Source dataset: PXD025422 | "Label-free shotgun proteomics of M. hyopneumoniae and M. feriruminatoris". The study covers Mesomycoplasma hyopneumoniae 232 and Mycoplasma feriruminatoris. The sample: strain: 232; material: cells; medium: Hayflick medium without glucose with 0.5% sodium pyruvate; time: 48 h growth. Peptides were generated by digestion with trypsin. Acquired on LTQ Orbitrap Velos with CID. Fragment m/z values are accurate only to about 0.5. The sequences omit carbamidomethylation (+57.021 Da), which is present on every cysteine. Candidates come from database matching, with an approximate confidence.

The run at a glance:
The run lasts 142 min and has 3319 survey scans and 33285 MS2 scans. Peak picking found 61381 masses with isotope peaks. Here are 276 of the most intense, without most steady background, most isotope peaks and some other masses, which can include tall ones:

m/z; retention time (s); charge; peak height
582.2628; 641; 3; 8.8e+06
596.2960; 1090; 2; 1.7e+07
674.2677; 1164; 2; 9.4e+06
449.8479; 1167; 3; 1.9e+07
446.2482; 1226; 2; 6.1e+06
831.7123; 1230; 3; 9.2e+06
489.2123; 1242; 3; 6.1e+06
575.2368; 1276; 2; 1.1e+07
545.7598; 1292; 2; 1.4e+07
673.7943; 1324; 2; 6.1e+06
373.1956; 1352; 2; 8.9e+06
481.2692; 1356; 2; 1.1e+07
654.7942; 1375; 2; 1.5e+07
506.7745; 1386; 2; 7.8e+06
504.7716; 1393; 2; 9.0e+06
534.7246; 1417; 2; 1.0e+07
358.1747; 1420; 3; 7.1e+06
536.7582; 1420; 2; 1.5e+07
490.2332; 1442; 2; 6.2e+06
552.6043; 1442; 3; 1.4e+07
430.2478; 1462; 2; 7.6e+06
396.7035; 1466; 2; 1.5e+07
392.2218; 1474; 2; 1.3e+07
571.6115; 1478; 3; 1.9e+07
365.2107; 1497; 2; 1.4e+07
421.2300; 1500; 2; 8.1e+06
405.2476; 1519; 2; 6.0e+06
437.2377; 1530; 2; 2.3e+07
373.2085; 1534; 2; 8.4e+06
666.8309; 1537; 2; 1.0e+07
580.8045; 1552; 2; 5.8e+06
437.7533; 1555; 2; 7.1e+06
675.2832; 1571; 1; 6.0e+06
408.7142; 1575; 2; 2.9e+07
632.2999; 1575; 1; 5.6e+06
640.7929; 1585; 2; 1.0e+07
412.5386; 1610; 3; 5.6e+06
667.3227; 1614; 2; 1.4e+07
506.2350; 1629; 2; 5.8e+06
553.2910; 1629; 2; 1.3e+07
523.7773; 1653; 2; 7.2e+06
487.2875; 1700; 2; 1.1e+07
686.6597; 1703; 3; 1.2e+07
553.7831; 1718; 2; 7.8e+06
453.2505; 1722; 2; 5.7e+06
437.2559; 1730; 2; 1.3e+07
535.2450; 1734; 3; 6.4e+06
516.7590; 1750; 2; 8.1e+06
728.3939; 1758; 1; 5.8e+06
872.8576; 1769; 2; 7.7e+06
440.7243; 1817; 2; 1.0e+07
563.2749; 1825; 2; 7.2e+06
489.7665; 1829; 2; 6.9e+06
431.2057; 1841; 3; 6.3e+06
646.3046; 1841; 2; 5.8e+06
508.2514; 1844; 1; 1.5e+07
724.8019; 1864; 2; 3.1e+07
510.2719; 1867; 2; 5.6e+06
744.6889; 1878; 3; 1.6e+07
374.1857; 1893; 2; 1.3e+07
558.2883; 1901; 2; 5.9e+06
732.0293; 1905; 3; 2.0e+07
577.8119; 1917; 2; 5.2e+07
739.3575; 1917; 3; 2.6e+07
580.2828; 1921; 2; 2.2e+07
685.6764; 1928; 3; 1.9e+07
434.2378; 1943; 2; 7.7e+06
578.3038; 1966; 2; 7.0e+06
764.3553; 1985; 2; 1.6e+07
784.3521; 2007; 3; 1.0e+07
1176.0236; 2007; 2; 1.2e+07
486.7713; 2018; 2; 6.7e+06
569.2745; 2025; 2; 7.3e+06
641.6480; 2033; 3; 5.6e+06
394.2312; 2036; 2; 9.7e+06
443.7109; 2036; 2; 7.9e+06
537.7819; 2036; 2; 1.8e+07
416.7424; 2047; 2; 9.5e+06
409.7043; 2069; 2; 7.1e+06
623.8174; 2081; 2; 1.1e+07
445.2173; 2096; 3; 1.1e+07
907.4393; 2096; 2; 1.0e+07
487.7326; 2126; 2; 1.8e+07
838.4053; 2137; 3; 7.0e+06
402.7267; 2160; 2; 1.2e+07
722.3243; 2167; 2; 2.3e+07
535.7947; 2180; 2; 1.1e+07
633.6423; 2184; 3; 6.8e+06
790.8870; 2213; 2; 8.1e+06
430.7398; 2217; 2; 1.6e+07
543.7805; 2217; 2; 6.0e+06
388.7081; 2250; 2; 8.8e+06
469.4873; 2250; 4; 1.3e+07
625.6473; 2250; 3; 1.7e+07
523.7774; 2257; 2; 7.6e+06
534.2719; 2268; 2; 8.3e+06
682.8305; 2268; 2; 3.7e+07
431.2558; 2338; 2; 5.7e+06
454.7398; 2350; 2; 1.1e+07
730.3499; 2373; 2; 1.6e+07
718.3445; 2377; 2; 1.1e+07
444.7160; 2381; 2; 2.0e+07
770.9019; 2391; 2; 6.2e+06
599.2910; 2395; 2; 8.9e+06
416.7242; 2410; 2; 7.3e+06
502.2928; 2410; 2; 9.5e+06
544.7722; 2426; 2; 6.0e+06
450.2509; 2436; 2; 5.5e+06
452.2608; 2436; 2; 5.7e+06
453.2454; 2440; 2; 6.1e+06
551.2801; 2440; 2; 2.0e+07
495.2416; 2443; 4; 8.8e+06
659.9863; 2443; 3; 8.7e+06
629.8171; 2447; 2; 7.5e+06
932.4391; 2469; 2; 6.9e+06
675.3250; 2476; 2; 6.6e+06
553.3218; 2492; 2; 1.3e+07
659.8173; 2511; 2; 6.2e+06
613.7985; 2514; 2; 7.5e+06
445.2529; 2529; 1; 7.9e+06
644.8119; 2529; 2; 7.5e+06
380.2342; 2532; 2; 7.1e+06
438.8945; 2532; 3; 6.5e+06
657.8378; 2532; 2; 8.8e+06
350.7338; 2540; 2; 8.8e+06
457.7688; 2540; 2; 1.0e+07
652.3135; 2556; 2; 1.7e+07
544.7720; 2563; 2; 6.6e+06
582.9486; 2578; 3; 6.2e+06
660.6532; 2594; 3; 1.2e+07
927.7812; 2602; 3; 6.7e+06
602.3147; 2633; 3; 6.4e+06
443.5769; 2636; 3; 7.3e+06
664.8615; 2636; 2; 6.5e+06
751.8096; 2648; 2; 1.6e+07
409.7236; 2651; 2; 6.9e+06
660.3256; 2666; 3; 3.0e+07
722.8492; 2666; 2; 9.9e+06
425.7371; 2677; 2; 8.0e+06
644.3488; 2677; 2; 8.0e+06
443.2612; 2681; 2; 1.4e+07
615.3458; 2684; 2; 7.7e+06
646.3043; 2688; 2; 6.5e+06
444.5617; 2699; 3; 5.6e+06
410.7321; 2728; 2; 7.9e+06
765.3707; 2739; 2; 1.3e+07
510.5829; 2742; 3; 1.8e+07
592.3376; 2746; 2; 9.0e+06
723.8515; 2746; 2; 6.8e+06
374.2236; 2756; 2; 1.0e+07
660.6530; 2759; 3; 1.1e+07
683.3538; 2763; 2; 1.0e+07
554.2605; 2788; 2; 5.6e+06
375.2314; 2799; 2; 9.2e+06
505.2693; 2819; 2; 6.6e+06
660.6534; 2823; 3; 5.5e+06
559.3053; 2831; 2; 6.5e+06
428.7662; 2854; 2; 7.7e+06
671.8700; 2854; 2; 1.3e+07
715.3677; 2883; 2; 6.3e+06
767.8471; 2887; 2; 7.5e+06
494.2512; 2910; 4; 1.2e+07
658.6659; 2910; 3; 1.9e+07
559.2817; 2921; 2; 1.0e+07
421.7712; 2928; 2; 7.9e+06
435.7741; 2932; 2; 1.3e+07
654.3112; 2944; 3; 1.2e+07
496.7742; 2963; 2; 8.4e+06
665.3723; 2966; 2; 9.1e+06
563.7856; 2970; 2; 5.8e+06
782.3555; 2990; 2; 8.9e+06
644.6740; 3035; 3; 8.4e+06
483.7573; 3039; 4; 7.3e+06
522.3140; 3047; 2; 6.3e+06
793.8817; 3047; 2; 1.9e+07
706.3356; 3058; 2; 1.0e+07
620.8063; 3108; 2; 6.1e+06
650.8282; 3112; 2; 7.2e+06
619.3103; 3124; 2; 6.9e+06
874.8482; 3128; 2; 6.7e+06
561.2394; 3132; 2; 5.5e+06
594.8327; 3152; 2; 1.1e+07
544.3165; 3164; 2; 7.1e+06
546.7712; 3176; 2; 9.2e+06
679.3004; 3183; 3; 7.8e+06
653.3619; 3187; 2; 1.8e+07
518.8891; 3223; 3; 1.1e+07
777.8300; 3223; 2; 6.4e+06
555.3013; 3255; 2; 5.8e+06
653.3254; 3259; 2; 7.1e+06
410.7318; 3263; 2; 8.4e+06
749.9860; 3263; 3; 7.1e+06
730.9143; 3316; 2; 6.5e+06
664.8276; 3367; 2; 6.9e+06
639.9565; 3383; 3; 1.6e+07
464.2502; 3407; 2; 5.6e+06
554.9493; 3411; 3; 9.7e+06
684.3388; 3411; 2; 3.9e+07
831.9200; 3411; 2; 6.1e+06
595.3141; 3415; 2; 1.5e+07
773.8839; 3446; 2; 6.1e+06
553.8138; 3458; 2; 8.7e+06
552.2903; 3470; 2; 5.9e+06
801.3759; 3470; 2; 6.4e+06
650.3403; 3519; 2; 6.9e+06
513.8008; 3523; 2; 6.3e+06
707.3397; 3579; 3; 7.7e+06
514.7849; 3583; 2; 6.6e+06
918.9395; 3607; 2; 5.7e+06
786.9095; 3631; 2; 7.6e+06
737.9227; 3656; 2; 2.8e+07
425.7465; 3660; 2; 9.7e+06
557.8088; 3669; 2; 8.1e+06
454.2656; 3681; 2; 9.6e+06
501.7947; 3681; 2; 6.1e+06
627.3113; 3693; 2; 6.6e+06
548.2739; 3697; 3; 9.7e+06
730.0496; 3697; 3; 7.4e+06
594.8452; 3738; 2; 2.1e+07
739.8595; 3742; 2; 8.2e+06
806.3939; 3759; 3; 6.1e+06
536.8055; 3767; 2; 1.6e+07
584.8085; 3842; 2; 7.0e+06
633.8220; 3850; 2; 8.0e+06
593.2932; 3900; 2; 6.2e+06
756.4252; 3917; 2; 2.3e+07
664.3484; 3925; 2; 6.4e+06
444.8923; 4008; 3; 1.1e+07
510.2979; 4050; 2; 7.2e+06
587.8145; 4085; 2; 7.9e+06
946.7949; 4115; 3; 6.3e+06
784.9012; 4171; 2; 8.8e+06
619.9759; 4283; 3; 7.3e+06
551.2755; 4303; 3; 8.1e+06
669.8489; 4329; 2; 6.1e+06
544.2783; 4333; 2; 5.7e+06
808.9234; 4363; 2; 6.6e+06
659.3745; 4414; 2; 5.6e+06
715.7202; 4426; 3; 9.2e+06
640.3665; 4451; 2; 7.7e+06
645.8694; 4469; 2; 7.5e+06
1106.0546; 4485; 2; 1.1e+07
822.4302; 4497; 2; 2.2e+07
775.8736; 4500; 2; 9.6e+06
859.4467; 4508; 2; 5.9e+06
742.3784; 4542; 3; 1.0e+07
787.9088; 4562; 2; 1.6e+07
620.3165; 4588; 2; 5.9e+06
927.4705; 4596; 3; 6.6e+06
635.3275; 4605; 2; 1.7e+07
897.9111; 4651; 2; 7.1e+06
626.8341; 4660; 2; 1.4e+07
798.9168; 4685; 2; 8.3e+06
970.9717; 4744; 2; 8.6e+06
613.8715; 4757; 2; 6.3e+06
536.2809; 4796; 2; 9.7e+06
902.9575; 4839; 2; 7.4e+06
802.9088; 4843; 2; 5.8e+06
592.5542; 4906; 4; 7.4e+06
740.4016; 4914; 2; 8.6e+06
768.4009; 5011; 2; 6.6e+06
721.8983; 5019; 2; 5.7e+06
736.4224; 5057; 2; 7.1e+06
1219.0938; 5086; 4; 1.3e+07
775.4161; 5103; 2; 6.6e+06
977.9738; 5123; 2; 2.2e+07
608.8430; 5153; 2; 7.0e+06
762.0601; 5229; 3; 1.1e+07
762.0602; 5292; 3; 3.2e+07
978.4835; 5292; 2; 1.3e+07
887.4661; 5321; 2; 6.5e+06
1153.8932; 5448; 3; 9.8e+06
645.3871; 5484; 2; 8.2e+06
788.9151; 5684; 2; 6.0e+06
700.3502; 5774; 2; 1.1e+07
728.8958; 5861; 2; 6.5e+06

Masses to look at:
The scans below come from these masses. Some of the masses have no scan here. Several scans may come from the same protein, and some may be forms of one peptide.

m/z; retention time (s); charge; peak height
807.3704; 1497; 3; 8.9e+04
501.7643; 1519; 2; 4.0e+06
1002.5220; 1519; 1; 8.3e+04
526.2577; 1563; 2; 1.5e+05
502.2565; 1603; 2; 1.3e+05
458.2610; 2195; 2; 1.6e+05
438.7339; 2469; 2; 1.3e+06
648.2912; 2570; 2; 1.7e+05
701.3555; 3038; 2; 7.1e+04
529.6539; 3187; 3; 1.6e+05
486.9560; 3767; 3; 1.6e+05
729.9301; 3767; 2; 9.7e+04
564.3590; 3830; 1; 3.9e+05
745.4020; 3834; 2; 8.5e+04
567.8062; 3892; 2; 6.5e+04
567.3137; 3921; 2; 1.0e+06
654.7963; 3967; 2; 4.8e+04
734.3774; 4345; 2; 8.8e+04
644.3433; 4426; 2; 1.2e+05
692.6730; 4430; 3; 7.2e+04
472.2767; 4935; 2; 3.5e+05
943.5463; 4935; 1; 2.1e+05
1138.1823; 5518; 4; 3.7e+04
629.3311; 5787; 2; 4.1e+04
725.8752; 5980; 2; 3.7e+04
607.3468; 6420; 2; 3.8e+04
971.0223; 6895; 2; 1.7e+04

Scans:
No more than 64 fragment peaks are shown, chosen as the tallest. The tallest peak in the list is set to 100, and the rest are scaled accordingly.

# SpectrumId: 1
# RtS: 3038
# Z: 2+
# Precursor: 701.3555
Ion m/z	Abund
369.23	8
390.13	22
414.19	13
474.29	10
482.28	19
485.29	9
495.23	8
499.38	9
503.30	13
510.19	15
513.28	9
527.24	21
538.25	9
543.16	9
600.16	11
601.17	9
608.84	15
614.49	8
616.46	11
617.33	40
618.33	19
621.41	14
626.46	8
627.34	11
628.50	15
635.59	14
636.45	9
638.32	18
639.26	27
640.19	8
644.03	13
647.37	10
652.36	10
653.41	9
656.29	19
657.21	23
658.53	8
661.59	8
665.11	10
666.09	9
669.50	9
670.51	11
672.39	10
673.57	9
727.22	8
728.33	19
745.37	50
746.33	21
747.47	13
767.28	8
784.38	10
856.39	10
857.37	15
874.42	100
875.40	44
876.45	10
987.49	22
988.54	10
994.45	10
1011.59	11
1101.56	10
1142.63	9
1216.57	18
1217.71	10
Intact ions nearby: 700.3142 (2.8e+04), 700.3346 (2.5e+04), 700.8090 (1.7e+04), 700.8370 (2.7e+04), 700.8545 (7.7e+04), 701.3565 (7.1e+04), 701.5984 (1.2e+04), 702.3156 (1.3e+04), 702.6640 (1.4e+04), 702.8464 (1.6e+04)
Marked peaks:
390.13 → y3
503.30 → y4
617.33 → y5
745.37 → y6
874.42 → y7
987.49 → y8
1101.56 → y9
1216.57 → y10
608.84 → y10++
414.19 → b4
527.24 → b5
656.29 → b6
784.38 → b7
1011.59 → b9
728.33 → y6-NH3
856.39 → y7-H2O
857.37 → y7-NH3
510.19 → b5-NH3
638.32 → b6-H2O
639.26 → b6-NH3
767.28 → b7-NH3
994.45 → b9-NH3
485.29 → y4-H2O or y8-H2O++
618.33 → y5 13C
640.19 → b6-NH3 13C
746.33 → y6 13C
875.40 → y7 13C
988.54 → y8 13C
1217.71 → y10 13C
ID: IADNLEQNLNEK picked at isotope +1 [99%]
Source protein: Cation-transporting P-type ATPase (pacL, Q601U0, Mesomycoplasma hyopneumoniae)

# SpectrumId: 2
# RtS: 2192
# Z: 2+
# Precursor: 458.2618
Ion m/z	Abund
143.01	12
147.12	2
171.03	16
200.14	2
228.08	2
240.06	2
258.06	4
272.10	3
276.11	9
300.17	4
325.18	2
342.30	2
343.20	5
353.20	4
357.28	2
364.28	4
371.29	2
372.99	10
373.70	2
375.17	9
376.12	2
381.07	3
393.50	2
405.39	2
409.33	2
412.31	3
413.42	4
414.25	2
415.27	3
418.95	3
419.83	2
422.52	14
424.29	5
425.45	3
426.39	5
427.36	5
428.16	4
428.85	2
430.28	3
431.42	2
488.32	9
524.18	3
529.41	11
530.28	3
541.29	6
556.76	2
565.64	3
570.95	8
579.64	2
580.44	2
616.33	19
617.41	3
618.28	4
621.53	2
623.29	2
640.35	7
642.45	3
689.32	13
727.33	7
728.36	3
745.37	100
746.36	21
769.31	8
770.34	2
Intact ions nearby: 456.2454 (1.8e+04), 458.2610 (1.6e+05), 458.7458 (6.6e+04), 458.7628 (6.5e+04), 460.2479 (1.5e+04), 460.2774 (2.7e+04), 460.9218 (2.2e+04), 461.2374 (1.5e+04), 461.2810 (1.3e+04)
Marked peaks:
147.12 → y1
276.11 → y2
375.17 → y3
488.32 → y4
616.33 → y5
745.37 → y6
171.03 → b2
300.17 → b3
541.29 → b5
640.35 → b6
769.31 → b7
258.06 → y2-H2O
727.33 → y6-H2O
524.18 → b5-NH3
623.29 → b6-NH3
143.01 → a2
272.10 → a3
376.12 → y3 13C
617.41 → y5 13C
746.36 → y6 13C
770.34 → b7 13C
ID: AVEQLVEK [99%]
Source protein: Helicase/UvrB N-terminal domain-containing protein (mhp331, Q600X2, Mesomycoplasma hyopneumoniae)

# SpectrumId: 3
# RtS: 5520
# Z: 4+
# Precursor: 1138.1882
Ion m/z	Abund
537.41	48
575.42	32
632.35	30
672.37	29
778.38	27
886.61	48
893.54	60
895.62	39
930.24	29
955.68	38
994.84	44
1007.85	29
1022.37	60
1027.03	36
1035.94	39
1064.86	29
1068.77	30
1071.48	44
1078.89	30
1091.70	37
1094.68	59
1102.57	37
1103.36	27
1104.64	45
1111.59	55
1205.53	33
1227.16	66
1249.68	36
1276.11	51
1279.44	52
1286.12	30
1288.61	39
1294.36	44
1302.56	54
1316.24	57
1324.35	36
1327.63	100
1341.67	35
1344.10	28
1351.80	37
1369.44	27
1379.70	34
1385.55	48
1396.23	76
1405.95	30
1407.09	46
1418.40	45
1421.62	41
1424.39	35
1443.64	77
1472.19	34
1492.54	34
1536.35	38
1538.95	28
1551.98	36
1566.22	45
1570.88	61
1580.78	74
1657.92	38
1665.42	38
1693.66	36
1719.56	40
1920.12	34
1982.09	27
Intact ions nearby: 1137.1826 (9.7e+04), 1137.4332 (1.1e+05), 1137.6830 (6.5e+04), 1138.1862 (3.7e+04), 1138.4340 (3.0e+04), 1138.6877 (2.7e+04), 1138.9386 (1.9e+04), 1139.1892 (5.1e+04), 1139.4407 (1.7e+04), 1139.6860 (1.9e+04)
Marked peaks: none
ID: unassigned

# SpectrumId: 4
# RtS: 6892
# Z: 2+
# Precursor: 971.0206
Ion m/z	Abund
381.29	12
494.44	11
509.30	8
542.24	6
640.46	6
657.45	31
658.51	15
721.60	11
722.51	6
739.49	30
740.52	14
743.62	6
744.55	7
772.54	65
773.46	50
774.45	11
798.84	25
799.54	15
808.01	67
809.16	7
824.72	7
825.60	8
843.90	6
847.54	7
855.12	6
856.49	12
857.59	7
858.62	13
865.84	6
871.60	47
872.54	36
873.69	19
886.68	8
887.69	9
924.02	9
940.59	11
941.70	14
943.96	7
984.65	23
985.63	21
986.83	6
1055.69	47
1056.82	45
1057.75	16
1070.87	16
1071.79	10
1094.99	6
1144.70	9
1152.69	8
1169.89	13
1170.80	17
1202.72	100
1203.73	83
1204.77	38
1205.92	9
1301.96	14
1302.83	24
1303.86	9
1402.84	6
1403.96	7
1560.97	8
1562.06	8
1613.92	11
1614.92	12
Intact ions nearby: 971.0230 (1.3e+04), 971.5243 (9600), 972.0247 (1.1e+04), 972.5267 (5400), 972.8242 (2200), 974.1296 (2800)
Marked peaks: none
ID: no peptide assigned

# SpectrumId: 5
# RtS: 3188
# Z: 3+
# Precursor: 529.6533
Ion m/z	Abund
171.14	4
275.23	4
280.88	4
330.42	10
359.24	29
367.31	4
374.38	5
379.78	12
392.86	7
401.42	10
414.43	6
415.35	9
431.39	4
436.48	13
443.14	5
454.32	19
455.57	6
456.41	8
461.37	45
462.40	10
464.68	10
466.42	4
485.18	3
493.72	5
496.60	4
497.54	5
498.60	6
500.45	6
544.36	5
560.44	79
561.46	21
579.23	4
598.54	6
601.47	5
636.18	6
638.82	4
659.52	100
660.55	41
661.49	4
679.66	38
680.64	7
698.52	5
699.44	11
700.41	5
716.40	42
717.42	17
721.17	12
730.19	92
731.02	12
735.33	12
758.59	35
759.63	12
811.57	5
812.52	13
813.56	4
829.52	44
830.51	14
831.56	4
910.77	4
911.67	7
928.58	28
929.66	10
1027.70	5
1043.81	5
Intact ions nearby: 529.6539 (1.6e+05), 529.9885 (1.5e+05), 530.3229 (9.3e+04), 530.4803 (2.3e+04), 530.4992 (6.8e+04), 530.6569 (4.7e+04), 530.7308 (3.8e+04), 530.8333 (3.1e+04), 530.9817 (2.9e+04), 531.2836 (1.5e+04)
Marked peaks:
275.23 → y2
374.38 → y3
461.37 → y4
560.44 → y5
280.88 → y5++
659.52 → y6
330.42 → y6++
758.59 → y7
379.78 → y7++
436.48 → y8++
1043.81 → y10
636.18 → y12++
679.66 → y13++
730.19 → y14++
431.39 → b4
544.36 → b5
601.47 → b6
716.40 → b7
829.52 → b8
415.35 → b8++
928.58 → b9
464.68 → b9++
1027.70 → b10
699.44 → b7-NH3
811.57 → b8-H2O
812.52 → b8-NH3
721.17 → b14++ or y14-H2O++
462.40 → y4 13C
561.46 → y5 13C
660.55 → y6 13C
700.41 → b7-NH3 13C
717.42 → b7 13C
759.63 → y7 13C
813.56 → b8-NH3 13C
830.51 → b8 13C
929.66 → b9 13C
ID: KTSNIGDIVVVSVKK [99%]
Source protein: Large ribosomal subunit protein uL14 (rplN, Q601K4, Mesomycoplasma hyopneumoniae)

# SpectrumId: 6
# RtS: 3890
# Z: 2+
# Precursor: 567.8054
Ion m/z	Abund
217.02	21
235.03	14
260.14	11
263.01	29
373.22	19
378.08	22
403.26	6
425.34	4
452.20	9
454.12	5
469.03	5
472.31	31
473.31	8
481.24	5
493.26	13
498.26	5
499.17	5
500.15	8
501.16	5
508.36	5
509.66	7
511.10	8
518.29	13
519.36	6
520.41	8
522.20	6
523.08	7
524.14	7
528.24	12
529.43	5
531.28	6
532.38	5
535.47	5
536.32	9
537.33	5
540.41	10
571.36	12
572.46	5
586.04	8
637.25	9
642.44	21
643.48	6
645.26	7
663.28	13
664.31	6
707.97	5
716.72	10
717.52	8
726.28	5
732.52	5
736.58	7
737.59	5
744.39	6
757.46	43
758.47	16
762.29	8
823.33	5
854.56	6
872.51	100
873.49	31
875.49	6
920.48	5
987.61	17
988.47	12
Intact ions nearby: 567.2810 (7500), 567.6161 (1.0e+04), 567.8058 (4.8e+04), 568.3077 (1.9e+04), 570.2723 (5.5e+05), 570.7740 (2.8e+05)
Marked peaks:
260.14 → y2
373.22 → y3
472.31 → y4
571.36 → y5
642.44 → y6
757.46 → y7
872.51 → y8
987.61 → y9
263.01 → b2
378.08 → b3
493.26 → b4
663.28 → b6
762.29 → b7
875.49 → b8
988.47 → b9
854.56 → y8-H2O
645.26 → b6-H2O
744.39 → b7-H2O
235.03 → a2
473.31 → y4 13C
572.46 → y5 13C
643.48 → y6 13C
664.31 → b6 13C
758.47 → y7 13C
873.49 → y8 13C
ID: FDDN(deam)AVVIIK [99%]
Source protein: Large ribosomal subunit protein uL14 (rplN, Q601K4, Mesomycoplasma hyopneumoniae)

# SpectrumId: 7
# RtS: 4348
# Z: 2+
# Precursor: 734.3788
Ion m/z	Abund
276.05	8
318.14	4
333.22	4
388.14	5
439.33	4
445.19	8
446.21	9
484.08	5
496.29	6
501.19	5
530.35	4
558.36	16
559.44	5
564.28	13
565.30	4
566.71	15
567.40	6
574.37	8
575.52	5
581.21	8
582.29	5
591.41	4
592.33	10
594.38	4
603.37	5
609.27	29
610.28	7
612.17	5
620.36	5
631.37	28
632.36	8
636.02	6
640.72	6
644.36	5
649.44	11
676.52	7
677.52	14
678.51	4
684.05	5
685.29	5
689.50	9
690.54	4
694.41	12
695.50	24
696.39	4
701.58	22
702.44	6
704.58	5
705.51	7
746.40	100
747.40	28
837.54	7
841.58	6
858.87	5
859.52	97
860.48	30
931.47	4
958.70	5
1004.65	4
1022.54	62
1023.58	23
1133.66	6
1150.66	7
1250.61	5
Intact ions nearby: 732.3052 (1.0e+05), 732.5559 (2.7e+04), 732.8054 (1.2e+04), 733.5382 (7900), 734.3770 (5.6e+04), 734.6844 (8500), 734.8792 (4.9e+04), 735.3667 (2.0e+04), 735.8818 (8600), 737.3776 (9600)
Marked peaks:
574.37 → y5
631.37 → y6
746.40 → y7
859.52 → y8
1022.54 → y9
1150.66 → y10
649.44 → y11++
318.14 → b3
446.21 → b4
609.27 → b5
837.54 → b7
1250.61 → b11
1133.66 → y10-NH3
591.41 → b5-H2O
592.33 → b5-NH3
581.21 → a5
694.41 → a6
610.28 → b5 13C
632.36 → y6 13C
747.40 → y7 13C
860.48 → y8 13C
1023.58 → y9 13C
ID: LGFQYIN(deam)GNEIAK [98%]
Source protein: Helicase/UvrB N-terminal domain-containing protein (mhp331, Q600X2, Mesomycoplasma hyopneumoniae)

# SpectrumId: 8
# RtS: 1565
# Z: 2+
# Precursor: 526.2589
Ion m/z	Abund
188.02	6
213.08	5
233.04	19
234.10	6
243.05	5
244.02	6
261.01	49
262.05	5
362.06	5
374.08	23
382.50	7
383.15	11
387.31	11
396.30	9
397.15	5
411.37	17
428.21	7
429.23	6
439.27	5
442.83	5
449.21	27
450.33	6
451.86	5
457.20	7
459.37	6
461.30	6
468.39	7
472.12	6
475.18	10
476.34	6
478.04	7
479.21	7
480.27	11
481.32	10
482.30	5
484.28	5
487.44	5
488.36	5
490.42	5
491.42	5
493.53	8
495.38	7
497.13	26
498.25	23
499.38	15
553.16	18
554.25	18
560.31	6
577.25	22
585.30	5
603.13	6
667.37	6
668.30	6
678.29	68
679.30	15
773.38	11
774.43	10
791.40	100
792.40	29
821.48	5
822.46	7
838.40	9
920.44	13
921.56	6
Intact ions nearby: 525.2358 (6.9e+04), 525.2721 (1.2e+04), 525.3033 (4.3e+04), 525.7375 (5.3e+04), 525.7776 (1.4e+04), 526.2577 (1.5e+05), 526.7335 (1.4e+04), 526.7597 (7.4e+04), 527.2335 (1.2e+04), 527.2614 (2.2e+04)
Marked peaks:
234.10 → y2
362.06 → y3
449.21 → y4
577.25 → y5
678.29 → y6
791.40 → y7
396.30 → y7++
920.44 → y8
261.01 → b2
374.08 → b3
475.18 → b4
560.31 → y5-NH3
773.38 → y7-H2O
387.31 → y7-H2O++
243.05 → b2-H2O
457.20 → b4-H2O
585.30 → b5-H2O
233.04 → a2
450.33 → y4 13C
679.30 → y6 13C
792.40 → y7 13C
921.56 → y8 13C
ID: MELTQSQSK [99%]
Source protein: Helicase/UvrB N-terminal domain-containing protein (mhp331, Q600X2, Mesomycoplasma hyopneumoniae)

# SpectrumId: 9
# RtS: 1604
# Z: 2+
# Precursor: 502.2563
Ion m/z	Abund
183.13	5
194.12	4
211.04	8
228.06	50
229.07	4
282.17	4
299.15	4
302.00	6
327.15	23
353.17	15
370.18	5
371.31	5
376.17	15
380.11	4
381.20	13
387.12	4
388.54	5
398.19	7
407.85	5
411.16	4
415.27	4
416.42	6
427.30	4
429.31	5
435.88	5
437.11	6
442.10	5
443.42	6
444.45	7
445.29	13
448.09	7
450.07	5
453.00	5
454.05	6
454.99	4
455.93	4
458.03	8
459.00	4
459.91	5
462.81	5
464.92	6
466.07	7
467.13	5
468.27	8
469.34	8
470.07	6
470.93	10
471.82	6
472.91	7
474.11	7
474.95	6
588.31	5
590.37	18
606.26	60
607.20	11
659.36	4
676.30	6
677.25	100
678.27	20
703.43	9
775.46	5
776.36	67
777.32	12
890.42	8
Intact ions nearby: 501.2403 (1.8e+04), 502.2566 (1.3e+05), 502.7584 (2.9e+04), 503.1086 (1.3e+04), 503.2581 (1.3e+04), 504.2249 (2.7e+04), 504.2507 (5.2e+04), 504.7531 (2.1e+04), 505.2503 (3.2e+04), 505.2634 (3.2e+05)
Marked peaks:
376.17 → y4
606.26 → y6
677.25 → y7
776.36 → y8
890.42 → y9
228.06 → b2
327.15 → b3
398.19 → b4
588.31 → y6-H2O
211.04 → b2-NH3
381.20 → b4-NH3
299.15 → a3
370.18 → a4
607.20 → y6 13C
678.27 → y7 13C
777.32 → y8 13C
ID: LNVADN(deam)TGAK [98%]
Source protein: Large ribosomal subunit protein uL14 (rplN, Q601K4, Mesomycoplasma hyopneumoniae)

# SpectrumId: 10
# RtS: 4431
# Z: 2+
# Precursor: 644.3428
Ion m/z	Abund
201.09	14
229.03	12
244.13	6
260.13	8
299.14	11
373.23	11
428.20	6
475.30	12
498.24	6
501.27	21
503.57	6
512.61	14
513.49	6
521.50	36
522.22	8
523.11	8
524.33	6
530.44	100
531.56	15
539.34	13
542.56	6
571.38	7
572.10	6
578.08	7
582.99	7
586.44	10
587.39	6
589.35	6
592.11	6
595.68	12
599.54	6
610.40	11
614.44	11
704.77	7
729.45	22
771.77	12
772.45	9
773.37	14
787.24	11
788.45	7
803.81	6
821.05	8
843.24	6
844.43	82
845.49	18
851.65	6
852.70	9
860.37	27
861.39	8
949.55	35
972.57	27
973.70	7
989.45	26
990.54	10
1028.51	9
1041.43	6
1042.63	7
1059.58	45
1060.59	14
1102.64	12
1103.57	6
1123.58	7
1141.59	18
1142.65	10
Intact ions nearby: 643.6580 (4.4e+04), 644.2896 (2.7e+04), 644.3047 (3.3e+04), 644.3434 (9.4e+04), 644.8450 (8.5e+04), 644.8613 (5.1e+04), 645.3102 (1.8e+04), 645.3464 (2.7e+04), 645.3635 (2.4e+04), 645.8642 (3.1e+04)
Marked peaks:
260.13 → y2
373.23 → y3
501.27 → y4
614.44 → y5
729.45 → y6
844.43 → y7
972.57 → y8
1059.58 → y9
530.44 → y9++
229.03 → b2
787.24 → b7
1028.51 → b9
1141.59 → b10
521.50 → y9-H2O++
1123.58 → b10-H2O
201.09 → a2
845.49 → y7 13C
973.70 → y8 13C
1060.59 → y9 13C
1142.65 → b10 13C
ID: DLSQDDIQLLK [99%]
Source protein: Helicase/UvrB N-terminal domain-containing protein (mhp331, Q600X2, Mesomycoplasma hyopneumoniae)

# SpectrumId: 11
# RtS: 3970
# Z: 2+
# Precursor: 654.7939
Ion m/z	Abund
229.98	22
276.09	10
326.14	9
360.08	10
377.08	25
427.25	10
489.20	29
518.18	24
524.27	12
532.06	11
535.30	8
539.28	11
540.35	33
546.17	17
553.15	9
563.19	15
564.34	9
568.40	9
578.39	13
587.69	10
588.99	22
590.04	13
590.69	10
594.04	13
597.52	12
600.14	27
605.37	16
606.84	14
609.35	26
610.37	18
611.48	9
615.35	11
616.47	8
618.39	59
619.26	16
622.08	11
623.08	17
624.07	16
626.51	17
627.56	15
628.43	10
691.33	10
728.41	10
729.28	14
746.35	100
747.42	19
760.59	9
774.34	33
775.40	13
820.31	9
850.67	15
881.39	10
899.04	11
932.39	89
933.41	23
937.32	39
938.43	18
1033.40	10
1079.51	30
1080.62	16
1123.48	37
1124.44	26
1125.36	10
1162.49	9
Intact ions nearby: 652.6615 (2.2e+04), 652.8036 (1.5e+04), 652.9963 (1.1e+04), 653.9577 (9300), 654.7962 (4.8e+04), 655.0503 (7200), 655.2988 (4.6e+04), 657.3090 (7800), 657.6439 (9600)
Marked peaks:
276.09 → y2
489.20 → y4
618.39 → y5
746.35 → y6
932.39 → y7
1079.51 → y8
540.35 → y8++
229.98 → b2
377.08 → b3
563.19 → b4
691.33 → b5
820.31 → b6
1033.40 → b8
1162.49 → b9
729.28 → y6-NH3
360.08 → b3-NH3
546.17 → b4-NH3
619.26 → y5 13C
747.42 → y6 13C
933.41 → y7 13C
1080.62 → y8 13C
ID: DNFWQENVEK [99%]
Source protein: Cation-transporting P-type ATPase (pacL, Q601U0, Mesomycoplasma hyopneumoniae)

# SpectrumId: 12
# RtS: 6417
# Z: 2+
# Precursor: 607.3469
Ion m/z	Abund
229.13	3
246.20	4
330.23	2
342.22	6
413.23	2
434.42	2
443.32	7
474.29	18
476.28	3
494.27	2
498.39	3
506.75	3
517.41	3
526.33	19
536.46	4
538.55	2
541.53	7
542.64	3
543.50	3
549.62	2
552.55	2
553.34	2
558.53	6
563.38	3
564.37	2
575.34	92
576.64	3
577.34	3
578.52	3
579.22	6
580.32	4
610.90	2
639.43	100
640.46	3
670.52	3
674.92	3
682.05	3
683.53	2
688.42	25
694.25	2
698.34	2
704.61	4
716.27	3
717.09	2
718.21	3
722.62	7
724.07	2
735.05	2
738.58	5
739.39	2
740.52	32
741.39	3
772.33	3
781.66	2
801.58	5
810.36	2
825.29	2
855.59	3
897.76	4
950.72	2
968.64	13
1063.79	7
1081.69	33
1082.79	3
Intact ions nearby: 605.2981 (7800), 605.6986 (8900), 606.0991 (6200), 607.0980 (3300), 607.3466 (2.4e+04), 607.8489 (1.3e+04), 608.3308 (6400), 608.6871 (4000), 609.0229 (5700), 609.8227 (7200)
Marked peaks:
246.20 → y2
474.29 → y4
575.34 → y5
688.42 → y6
801.58 → y7
413.23 → b4
526.33 → b5
639.43 → b6
740.52 → b7
855.59 → b8
968.64 → b9
1081.69 → b10
229.13 → y2-NH3
342.22 → y3-NH3
670.52 → y6-H2O
498.39 → a5
640.46 → b6 13C
741.39 → b7 13C
1082.79 → b10 13C
ID: IAPMLLTDIIN [99%]
Source protein: Helicase/UvrB N-terminal domain-containing protein (mhp331, Q600X2, Mesomycoplasma hyopneumoniae)

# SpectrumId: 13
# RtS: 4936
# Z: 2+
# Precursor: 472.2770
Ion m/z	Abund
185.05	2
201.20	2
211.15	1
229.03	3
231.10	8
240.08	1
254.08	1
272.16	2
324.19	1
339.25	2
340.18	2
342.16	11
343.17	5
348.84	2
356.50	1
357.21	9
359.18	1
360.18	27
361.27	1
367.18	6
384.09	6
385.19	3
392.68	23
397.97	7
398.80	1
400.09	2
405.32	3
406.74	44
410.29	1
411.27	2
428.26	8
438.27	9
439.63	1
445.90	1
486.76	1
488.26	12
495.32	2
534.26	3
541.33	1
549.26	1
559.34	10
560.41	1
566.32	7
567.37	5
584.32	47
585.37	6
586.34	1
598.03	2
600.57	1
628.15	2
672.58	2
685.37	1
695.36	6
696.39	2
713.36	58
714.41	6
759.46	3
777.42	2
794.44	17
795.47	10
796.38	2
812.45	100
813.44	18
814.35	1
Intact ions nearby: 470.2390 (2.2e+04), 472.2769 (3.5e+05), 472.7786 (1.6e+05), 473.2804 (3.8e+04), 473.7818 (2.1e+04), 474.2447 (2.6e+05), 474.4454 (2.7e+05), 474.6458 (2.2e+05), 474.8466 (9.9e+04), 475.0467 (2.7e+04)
Marked peaks:
231.10 → y2
360.18 → y3
488.26 → y4
559.34 → y5
759.46 → y7
185.05 → b2
385.19 → b4
584.32 → b6
713.36 → b7
812.45 → b8
342.16 → y3-H2O
367.18 → b4-H2O
438.27 → b5-H2O
566.32 → b6-H2O
695.36 → b7-H2O
794.44 → b8-H2O
357.21 → a4
428.26 → a5
361.27 → y3 13C
560.41 → y5 13C
585.37 → b6 13C
714.41 → b7 13C
795.47 → b8-H2O 13C
ID: IASLAQEVL [99%]
Source protein: Large ribosomal subunit protein uL14 (rplN, Q601K4, Mesomycoplasma hyopneumoniae)

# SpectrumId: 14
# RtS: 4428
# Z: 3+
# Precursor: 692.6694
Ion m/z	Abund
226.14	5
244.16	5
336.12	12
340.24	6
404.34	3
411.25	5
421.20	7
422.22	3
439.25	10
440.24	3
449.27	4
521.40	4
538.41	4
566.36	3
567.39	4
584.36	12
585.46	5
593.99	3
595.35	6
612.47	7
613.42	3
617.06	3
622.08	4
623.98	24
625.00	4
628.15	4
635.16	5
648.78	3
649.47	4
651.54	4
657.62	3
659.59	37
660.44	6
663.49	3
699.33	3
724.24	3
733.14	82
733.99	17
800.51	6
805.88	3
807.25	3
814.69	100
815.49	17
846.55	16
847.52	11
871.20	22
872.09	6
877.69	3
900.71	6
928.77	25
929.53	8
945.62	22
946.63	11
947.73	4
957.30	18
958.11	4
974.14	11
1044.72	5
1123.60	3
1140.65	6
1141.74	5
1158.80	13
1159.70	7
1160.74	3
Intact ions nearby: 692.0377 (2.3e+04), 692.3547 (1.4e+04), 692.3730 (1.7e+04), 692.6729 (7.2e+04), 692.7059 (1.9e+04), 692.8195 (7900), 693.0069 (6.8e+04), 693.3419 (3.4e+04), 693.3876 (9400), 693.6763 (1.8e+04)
Marked peaks:
623.98 → y11++
733.14 → y13++
814.69 → y14++
871.20 → y15++
928.77 → y16++
957.30 → y17++
336.12 → b3
449.27 → b4
612.47 → b5
244.16 → y2-H2O
584.36 → a5
659.59 → y5 or y12++
613.42 → b5 13C
ID: YGDLYFAGSSNLEQIRDK [90%]
Source protein: Helicase/UvrB N-terminal domain-containing protein (mhp331, Q600X2, Mesomycoplasma hyopneumoniae)

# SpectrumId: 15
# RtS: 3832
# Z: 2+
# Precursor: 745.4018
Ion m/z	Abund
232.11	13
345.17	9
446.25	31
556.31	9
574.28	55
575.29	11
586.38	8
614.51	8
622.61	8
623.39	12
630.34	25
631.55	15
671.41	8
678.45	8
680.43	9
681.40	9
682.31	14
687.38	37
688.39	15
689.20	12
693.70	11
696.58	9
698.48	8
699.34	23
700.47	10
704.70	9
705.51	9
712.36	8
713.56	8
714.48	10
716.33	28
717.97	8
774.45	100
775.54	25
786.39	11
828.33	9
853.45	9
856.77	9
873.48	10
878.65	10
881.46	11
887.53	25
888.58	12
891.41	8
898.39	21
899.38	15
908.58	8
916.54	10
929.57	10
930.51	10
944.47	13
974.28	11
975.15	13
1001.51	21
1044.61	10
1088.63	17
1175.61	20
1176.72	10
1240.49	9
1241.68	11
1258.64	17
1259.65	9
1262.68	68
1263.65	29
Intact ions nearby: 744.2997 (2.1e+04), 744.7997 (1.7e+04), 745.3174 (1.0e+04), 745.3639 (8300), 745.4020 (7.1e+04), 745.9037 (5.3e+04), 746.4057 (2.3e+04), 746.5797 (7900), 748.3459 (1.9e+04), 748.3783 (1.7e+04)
Marked peaks:
232.11 → y2
345.17 → y3
446.25 → y4
574.28 → y5
687.38 → y6
774.45 → y7
887.53 → y8
1001.51 → y9
1088.63 → y10
1175.61 → y11
1262.68 → y12
716.33 → b7
916.54 → b9
1044.61 → b10
1258.64 → b12
556.31 → y5-H2O
586.38 → b6-NH3
698.48 → b7-H2O
699.34 → b7-NH3
786.39 → b8-NH3
898.39 → b9-H2O
1241.68 → b12-NH3
688.39 → y6 13C
700.47 → b7-NH3 13C
775.54 → y7 13C
888.58 → y8 13C
1176.72 → y11 13C
1259.65 → b12 13C
1263.65 → y12 13C
ID: NISSSNLSIQTIGR [99%]
Source protein: Helicase/UvrB N-terminal domain-containing protein (mhp331, Q600X2, Mesomycoplasma hyopneumoniae)

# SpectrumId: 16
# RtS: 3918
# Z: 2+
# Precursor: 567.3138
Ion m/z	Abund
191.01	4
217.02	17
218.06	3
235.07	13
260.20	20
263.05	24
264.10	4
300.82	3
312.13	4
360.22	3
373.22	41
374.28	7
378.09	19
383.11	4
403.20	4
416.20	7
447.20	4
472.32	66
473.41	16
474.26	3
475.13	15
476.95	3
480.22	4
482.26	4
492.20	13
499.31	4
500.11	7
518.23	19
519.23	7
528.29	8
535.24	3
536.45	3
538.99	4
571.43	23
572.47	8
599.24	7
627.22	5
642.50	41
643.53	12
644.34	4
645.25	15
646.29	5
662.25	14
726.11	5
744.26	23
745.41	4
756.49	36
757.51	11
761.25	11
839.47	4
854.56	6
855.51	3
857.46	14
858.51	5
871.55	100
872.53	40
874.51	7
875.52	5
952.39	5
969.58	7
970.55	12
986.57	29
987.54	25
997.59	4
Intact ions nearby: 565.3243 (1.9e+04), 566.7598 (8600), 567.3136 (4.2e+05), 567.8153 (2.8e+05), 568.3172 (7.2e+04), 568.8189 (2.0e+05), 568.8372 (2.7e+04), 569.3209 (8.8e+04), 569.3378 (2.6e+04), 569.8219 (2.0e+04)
Compared with scan 6, the neutral mass is about 0.98 Da lighter. The peaks in common include scan 6's b2, b3, y2, y3, y4, y5 and y6.
Marked peaks:
260.20 → y2
373.22 → y3
472.32 → y4
571.43 → y5
642.50 → y6
756.49 → y7
871.55 → y8
986.57 → y9
263.05 → b2
378.09 → b3
492.20 → b4
662.25 → b6
761.25 → b7
874.51 → b8
987.54 → b9
854.56 → y8-NH3
360.22 → b3-H2O
475.13 → b4-NH3
645.25 → b6-NH3
744.26 → b7-NH3
857.46 → b8-NH3
970.55 → b9-NH3
235.07 → a2
535.24 → a5
374.28 → y3 13C
473.41 → y4 13C
572.47 → y5 13C
643.53 → y6 13C
646.29 → b6-NH3 13C
745.41 → b7-NH3 13C
757.51 → y7 13C
855.51 → y8-NH3 13C
858.51 → b8-NH3 13C
872.53 → y8 13C
ID: FDDNAVVIIK [99%]
Source protein: Large ribosomal subunit protein uL14 (rplN, Q601K4, Mesomycoplasma hyopneumoniae)

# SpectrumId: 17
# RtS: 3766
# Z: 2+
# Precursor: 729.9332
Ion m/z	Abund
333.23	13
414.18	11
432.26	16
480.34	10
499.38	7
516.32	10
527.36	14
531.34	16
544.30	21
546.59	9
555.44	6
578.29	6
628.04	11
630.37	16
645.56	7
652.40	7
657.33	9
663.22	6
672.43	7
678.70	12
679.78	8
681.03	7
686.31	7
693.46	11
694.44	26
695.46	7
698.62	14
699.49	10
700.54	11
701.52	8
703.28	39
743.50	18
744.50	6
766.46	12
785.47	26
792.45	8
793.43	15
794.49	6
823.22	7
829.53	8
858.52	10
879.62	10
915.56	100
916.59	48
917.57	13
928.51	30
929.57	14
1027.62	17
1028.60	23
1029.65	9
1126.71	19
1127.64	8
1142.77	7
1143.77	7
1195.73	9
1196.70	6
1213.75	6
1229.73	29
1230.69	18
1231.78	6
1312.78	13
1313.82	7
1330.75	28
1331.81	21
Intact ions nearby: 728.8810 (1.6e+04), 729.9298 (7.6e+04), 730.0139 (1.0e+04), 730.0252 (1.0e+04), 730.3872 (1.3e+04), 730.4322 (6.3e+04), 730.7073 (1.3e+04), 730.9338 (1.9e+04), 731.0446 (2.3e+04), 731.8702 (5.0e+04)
Against scan 5, this peptide measures about 128.09 Da lighter. The peaks in common include scan 5's b5, b8, b9 and b10. Moved by the same mass: that scan's y4 to 333.23 (y3 here), y5 to 432.26 (y4 here), y6 to 531.34 (y5 here), y7 to 630.37 (y6 here), y10 to 915.56 (y9 here).
Marked peaks:
333.23 → y3
432.26 → y4
531.34 → y5
630.37 → y6
743.50 → y7
858.52 → y8
915.56 → y9
1028.60 → y10
1142.77 → y11
1229.73 → y12
1330.75 → y13
544.30 → b5
829.53 → b8
928.51 → b9
1027.62 → b10
1126.71 → b11
1213.75 → b12
1312.78 → b13
414.18 → b4-NH3
527.36 → b5-NH3
1195.73 → b12-H2O
516.32 → a5
744.50 → y7 13C
916.59 → y9 13C
929.57 → b9 13C
1029.65 → y10 13C
1127.64 → b11 13C
1230.69 → y12 13C
1331.81 → y13 13C
ID: KTSNIGDIVVVSVK [99%]
Source protein: Large ribosomal subunit protein uL14 (rplN, Q601K4, Mesomycoplasma hyopneumoniae)

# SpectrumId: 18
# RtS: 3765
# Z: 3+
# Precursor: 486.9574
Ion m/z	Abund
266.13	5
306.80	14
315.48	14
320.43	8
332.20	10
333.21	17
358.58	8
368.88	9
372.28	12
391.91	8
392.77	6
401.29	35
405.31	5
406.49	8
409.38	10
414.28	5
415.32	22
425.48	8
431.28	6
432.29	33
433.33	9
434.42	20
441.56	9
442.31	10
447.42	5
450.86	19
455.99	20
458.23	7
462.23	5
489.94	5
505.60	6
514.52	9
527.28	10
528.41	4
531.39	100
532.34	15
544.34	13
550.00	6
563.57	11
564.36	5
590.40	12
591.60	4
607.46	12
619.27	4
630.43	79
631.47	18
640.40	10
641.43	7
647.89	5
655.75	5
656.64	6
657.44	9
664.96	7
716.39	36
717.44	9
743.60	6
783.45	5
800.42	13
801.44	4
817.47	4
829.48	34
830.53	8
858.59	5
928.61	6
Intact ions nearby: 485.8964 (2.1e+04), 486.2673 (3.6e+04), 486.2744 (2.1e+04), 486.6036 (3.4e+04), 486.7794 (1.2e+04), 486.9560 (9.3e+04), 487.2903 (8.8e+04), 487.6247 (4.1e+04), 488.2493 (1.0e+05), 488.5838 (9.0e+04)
The same neutral mass as scan 17, at another charge and at about the same time. The peaks in common include that scan's b8, b9, y3, y4, y5, y6, y7 and y8.
Marked peaks:
333.21 → y3
432.29 → y4
531.39 → y5
630.43 → y6
743.60 → y7
372.28 → y7++
858.59 → y8
458.23 → y9++
431.28 → b4
544.34 → b5
716.39 → b7
829.48 → b8
928.61 → b9
514.52 → b10++
607.46 → b12++
527.28 → b5-NH3
455.99 → b9-H2O++
415.32 → b8++ or y4-NH3
433.33 → y4 13C
528.41 → b5-NH3 13C
532.34 → y5 13C
631.47 → y6 13C
717.44 → b7 13C
830.53 → b8 13C
ID: KTSNIGDIVVVSVK [99%]
Source protein: Large ribosomal subunit protein uL14 (rplN, Q601K4, Mesomycoplasma hyopneumoniae)

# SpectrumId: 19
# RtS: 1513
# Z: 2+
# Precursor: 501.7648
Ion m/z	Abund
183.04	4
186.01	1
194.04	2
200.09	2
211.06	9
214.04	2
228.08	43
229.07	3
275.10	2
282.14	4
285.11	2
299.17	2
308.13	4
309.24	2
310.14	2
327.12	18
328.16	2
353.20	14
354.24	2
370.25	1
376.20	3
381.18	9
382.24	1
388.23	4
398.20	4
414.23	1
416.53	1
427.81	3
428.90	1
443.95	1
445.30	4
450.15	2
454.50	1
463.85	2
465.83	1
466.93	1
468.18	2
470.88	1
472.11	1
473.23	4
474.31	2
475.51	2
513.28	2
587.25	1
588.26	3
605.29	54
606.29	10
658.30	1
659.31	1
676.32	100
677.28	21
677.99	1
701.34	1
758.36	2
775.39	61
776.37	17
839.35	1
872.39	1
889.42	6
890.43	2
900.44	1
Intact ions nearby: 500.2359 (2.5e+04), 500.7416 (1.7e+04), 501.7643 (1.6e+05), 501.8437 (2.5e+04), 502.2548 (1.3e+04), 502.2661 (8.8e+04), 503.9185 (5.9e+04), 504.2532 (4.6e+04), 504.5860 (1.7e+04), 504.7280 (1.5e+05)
Relative to scan 9, this peptide measures about 0.98 Da lighter. Recurring here: scan 9's b2, b3, b4 and y4.
Marked peaks:
275.10 → y3
376.20 → y4
605.29 → y6
676.32 → y7
775.39 → y8
388.23 → y8++
889.42 → y9
445.30 → y9++
228.08 → b2
327.12 → b3
398.20 → b4
473.23 → y5-NH3
588.26 → y6-NH3
211.06 → b2-NH3
381.18 → b4-NH3
299.17 → a3
382.24 → b4-NH3 13C
474.31 → y5-NH3 13C
606.29 → y6 13C
677.28 → y7 13C
776.37 → y8 13C
890.43 → y9 13C
ID: LNVADNTGAK [99%]
Source protein: Large ribosomal subunit protein uL14 (rplN, Q601K4, Mesomycoplasma hyopneumoniae)

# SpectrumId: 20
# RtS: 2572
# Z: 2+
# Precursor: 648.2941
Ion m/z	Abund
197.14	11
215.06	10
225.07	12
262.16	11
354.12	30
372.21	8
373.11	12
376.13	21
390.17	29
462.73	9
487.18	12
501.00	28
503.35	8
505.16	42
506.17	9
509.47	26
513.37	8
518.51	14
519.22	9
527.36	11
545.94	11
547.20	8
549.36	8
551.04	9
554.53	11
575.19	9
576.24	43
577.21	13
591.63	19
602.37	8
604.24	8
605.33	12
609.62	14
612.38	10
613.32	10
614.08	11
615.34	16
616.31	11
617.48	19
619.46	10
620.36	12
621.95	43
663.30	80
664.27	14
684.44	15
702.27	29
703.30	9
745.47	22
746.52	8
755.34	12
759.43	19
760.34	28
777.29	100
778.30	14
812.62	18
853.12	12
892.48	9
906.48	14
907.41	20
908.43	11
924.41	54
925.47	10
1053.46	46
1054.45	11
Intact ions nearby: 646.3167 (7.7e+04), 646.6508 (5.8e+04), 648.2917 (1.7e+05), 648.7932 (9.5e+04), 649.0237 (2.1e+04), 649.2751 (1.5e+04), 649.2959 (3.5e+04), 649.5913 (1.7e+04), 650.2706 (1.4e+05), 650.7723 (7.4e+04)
Marked peaks:
262.16 → y2
376.13 → y3
505.16 → y4
576.24 → y5
663.30 → y6
777.29 → y7
924.41 → y8
462.73 → y8++
1053.46 → y9
527.36 → y9++
372.21 → b3
519.22 → b4
487.18 → y4-H2O
760.34 → y7-NH3
907.41 → y8-NH3
225.07 → b2-H2O
354.12 → b3-H2O
615.34 → b5-H2O
702.27 → b6-H2O
215.06 → a2
506.17 → y4 13C
577.21 → y5 13C
664.27 → y6 13C
778.30 → y7 13C
908.43 → y8-NH3 13C
925.47 → y8 13C
1054.45 → y9 13C
ID: EIEFNSAENDK [99%]
Source protein: Helicase/UvrB N-terminal domain-containing protein (mhp331, Q600X2, Mesomycoplasma hyopneumoniae)

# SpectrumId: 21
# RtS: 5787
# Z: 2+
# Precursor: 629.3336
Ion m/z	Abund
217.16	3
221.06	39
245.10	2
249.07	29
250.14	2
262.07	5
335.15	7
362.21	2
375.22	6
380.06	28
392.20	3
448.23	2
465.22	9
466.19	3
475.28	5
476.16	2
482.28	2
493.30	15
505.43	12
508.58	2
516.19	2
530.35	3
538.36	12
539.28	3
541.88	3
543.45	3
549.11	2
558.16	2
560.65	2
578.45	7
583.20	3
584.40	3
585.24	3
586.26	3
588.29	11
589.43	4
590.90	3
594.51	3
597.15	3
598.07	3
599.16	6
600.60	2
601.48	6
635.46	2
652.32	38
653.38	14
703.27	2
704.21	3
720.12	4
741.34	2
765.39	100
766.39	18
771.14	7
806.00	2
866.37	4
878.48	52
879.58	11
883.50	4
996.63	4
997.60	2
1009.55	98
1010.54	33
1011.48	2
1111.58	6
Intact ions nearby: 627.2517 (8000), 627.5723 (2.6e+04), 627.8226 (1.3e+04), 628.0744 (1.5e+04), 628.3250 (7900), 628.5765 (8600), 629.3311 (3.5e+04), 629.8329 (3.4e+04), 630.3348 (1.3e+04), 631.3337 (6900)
Marked peaks:
262.07 → y2
375.22 → y3
538.36 → y4
652.32 → y5
765.39 → y6
878.48 → y7
1009.55 → y8
505.43 → y8++
249.07 → b2
380.06 → b3
493.30 → b4
883.50 → b7
996.63 → b8
1111.58 → b9
245.10 → y2-NH3
362.21 → b3-H2O
475.28 → b4-H2O
588.29 → b5-H2O
703.27 → b6-NH3
866.37 → b7-NH3
221.06 → a2
465.22 → a4
539.28 → y4 13C
589.43 → b5-H2O 13C
653.38 → y5 13C
766.39 → y6 13C
879.58 → y7 13C
997.60 → b8 13C
1010.54 → y8 13C
ID: TFMILNYIDK [99%]
Source protein: Helicase/UvrB N-terminal domain-containing protein (mhp331, Q600X2, Mesomycoplasma hyopneumoniae)

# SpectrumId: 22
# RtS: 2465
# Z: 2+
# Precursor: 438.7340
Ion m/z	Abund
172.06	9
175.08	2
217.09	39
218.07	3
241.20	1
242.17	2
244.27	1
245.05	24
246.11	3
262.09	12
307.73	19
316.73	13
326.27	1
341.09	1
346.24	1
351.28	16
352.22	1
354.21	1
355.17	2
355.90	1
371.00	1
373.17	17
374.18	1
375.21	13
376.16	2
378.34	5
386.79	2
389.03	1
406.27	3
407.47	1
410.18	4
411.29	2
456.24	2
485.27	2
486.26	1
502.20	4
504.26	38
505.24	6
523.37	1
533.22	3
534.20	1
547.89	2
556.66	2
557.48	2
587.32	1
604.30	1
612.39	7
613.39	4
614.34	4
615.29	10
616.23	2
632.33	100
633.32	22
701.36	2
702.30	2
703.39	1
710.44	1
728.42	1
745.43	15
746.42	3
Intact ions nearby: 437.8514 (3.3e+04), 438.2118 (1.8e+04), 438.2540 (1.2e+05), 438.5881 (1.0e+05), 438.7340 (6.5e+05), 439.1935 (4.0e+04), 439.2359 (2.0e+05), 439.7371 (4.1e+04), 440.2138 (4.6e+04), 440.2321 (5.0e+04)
Marked peaks:
262.09 → y2
375.21 → y3
504.26 → y4
632.33 → y5
316.73 → y5++
745.43 → y6
373.17 → b3
502.20 → b4
615.29 → b5
702.30 → b6
307.73 → y5-H2O++
355.17 → b3-H2O
217.09 → a2
245.05 → b2 or y2-NH3
374.18 → b3 13C
376.16 → y3 13C
505.24 → y4 13C
616.23 → b5 13C
633.32 → y5 13C
703.39 → b6 13C
746.42 → y6 13C
ID: MLQELSR [99%]
Source protein: Large ribosomal subunit protein uL14 (rplN, Q601K4, Mesomycoplasma hyopneumoniae)

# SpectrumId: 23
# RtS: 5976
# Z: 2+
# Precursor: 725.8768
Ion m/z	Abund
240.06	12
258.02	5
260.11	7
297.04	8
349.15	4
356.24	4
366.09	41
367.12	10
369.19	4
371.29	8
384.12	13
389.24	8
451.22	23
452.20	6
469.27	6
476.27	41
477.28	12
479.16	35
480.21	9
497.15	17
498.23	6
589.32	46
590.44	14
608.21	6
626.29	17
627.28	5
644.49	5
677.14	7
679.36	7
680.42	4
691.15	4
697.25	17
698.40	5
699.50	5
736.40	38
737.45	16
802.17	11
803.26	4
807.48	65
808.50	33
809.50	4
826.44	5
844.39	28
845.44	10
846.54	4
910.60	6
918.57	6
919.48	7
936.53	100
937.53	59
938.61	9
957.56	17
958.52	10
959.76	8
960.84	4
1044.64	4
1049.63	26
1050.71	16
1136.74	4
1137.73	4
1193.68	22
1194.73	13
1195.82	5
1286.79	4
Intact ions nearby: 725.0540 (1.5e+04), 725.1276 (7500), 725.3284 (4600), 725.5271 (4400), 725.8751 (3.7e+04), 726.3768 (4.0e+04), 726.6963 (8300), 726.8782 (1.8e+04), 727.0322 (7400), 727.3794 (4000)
Marked peaks:
260.11 → y2
389.24 → y3
476.27 → y4
589.32 → y5
736.40 → y6
807.48 → y7
936.53 → y8
1049.63 → y9
1136.74 → y10
1193.68 → y11
258.02 → b2
371.29 → y3-H2O
918.57 → y8-H2O
919.48 → y8-NH3
240.06 → b2-H2O
297.04 → b3-H2O
384.12 → b4-H2O
497.15 → b5-H2O
626.29 → b6-H2O
697.25 → b7-H2O
844.39 → b8-H2O
957.56 → b9-H2O
1044.64 → b10-H2O
1286.79 → b12-H2O
477.28 → y4 13C
590.44 → y5 13C
737.45 → y6 13C
808.50 → y7 13C
845.44 → b8-H2O 13C
937.53 → y8 13C
1050.71 → y9 13C
1194.73 → y11 13C
ID: EQGSIEAFLSEIK [99%]
Source protein: Helicase/UvrB N-terminal domain-containing protein (mhp331, Q600X2, Mesomycoplasma hyopneumoniae)

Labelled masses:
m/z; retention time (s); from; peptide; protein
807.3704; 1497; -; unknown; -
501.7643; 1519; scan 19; LNVADNTGAK; rplN
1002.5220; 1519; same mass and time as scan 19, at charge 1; LNVADNTGAK; rplN
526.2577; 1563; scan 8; MELTQSQSK; mhp331
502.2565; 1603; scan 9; LNVADN(deam)TGAK; rplN
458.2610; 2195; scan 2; AVEQLVEK; mhp331
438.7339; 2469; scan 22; MLQELSR; rplN
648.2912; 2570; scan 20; EIEFNSAENDK; mhp331
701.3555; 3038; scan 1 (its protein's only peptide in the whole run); IADNLEQNLNEK picked at isotope +1; pacL (rests on one peptide)
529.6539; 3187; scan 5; KTSNIGDIVVVSVKK; rplN
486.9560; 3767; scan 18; KTSNIGDIVVVSVK; rplN
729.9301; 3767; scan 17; KTSNIGDIVVVSVK; rplN
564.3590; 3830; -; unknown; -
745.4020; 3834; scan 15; NISSSNLSIQTIGR; mhp331
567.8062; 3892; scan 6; FDDN(deam)AVVIIK; rplN
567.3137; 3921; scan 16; FDDNAVVIIK; rplN
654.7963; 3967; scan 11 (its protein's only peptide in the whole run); DNFWQENVEK; pacL (rests on one peptide)
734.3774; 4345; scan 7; LGFQYIN(deam)GNEIAK; mhp331
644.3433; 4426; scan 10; DLSQDDIQLLK; mhp331
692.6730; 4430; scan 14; YGDLYFAGSSNLEQIRDK; mhp331
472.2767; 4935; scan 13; IASLAQEVL; rplN
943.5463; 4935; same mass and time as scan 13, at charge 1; IASLAQEVL; rplN
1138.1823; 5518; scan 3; unknown; -
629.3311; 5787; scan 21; TFMILNYIDK; mhp331
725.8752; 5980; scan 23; EQGSIEAFLSEIK; mhp331
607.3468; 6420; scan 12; IAPMLLTDIIN; mhp331
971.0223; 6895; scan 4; unknown; -

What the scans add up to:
- Scans 1 and 11: 2 peptides of Cation-transporting P-type ATPase (pacL, Q601U0, Mesomycoplasma hyopneumoniae). These scans cover residues 458-469 and 571-580 of its 871 residues.
- Scans 2, 7, 8, 10, 12, 14, 15, 20, 21 and 23: 10 peptides of Helicase/UvrB N-terminal domain-containing protein (mhp331, Q600X2, Mesomycoplasma hyopneumoniae). These scans cover residues 1-17, 59-68, 159-171, 230-240, 384-397, 608-618, 677-689, 750-767 and 793-803 of its 803 residues.
- Scans 5, 6, 9, 13, 16, 17, 18, 19 and 22: 6 peptides of Large ribosomal subunit protein uL14 (rplN, Q601K4, Mesomycoplasma hyopneumoniae). These scans cover residues 1-17, 31-45, 79-88 and 114-122 of its 122 residues.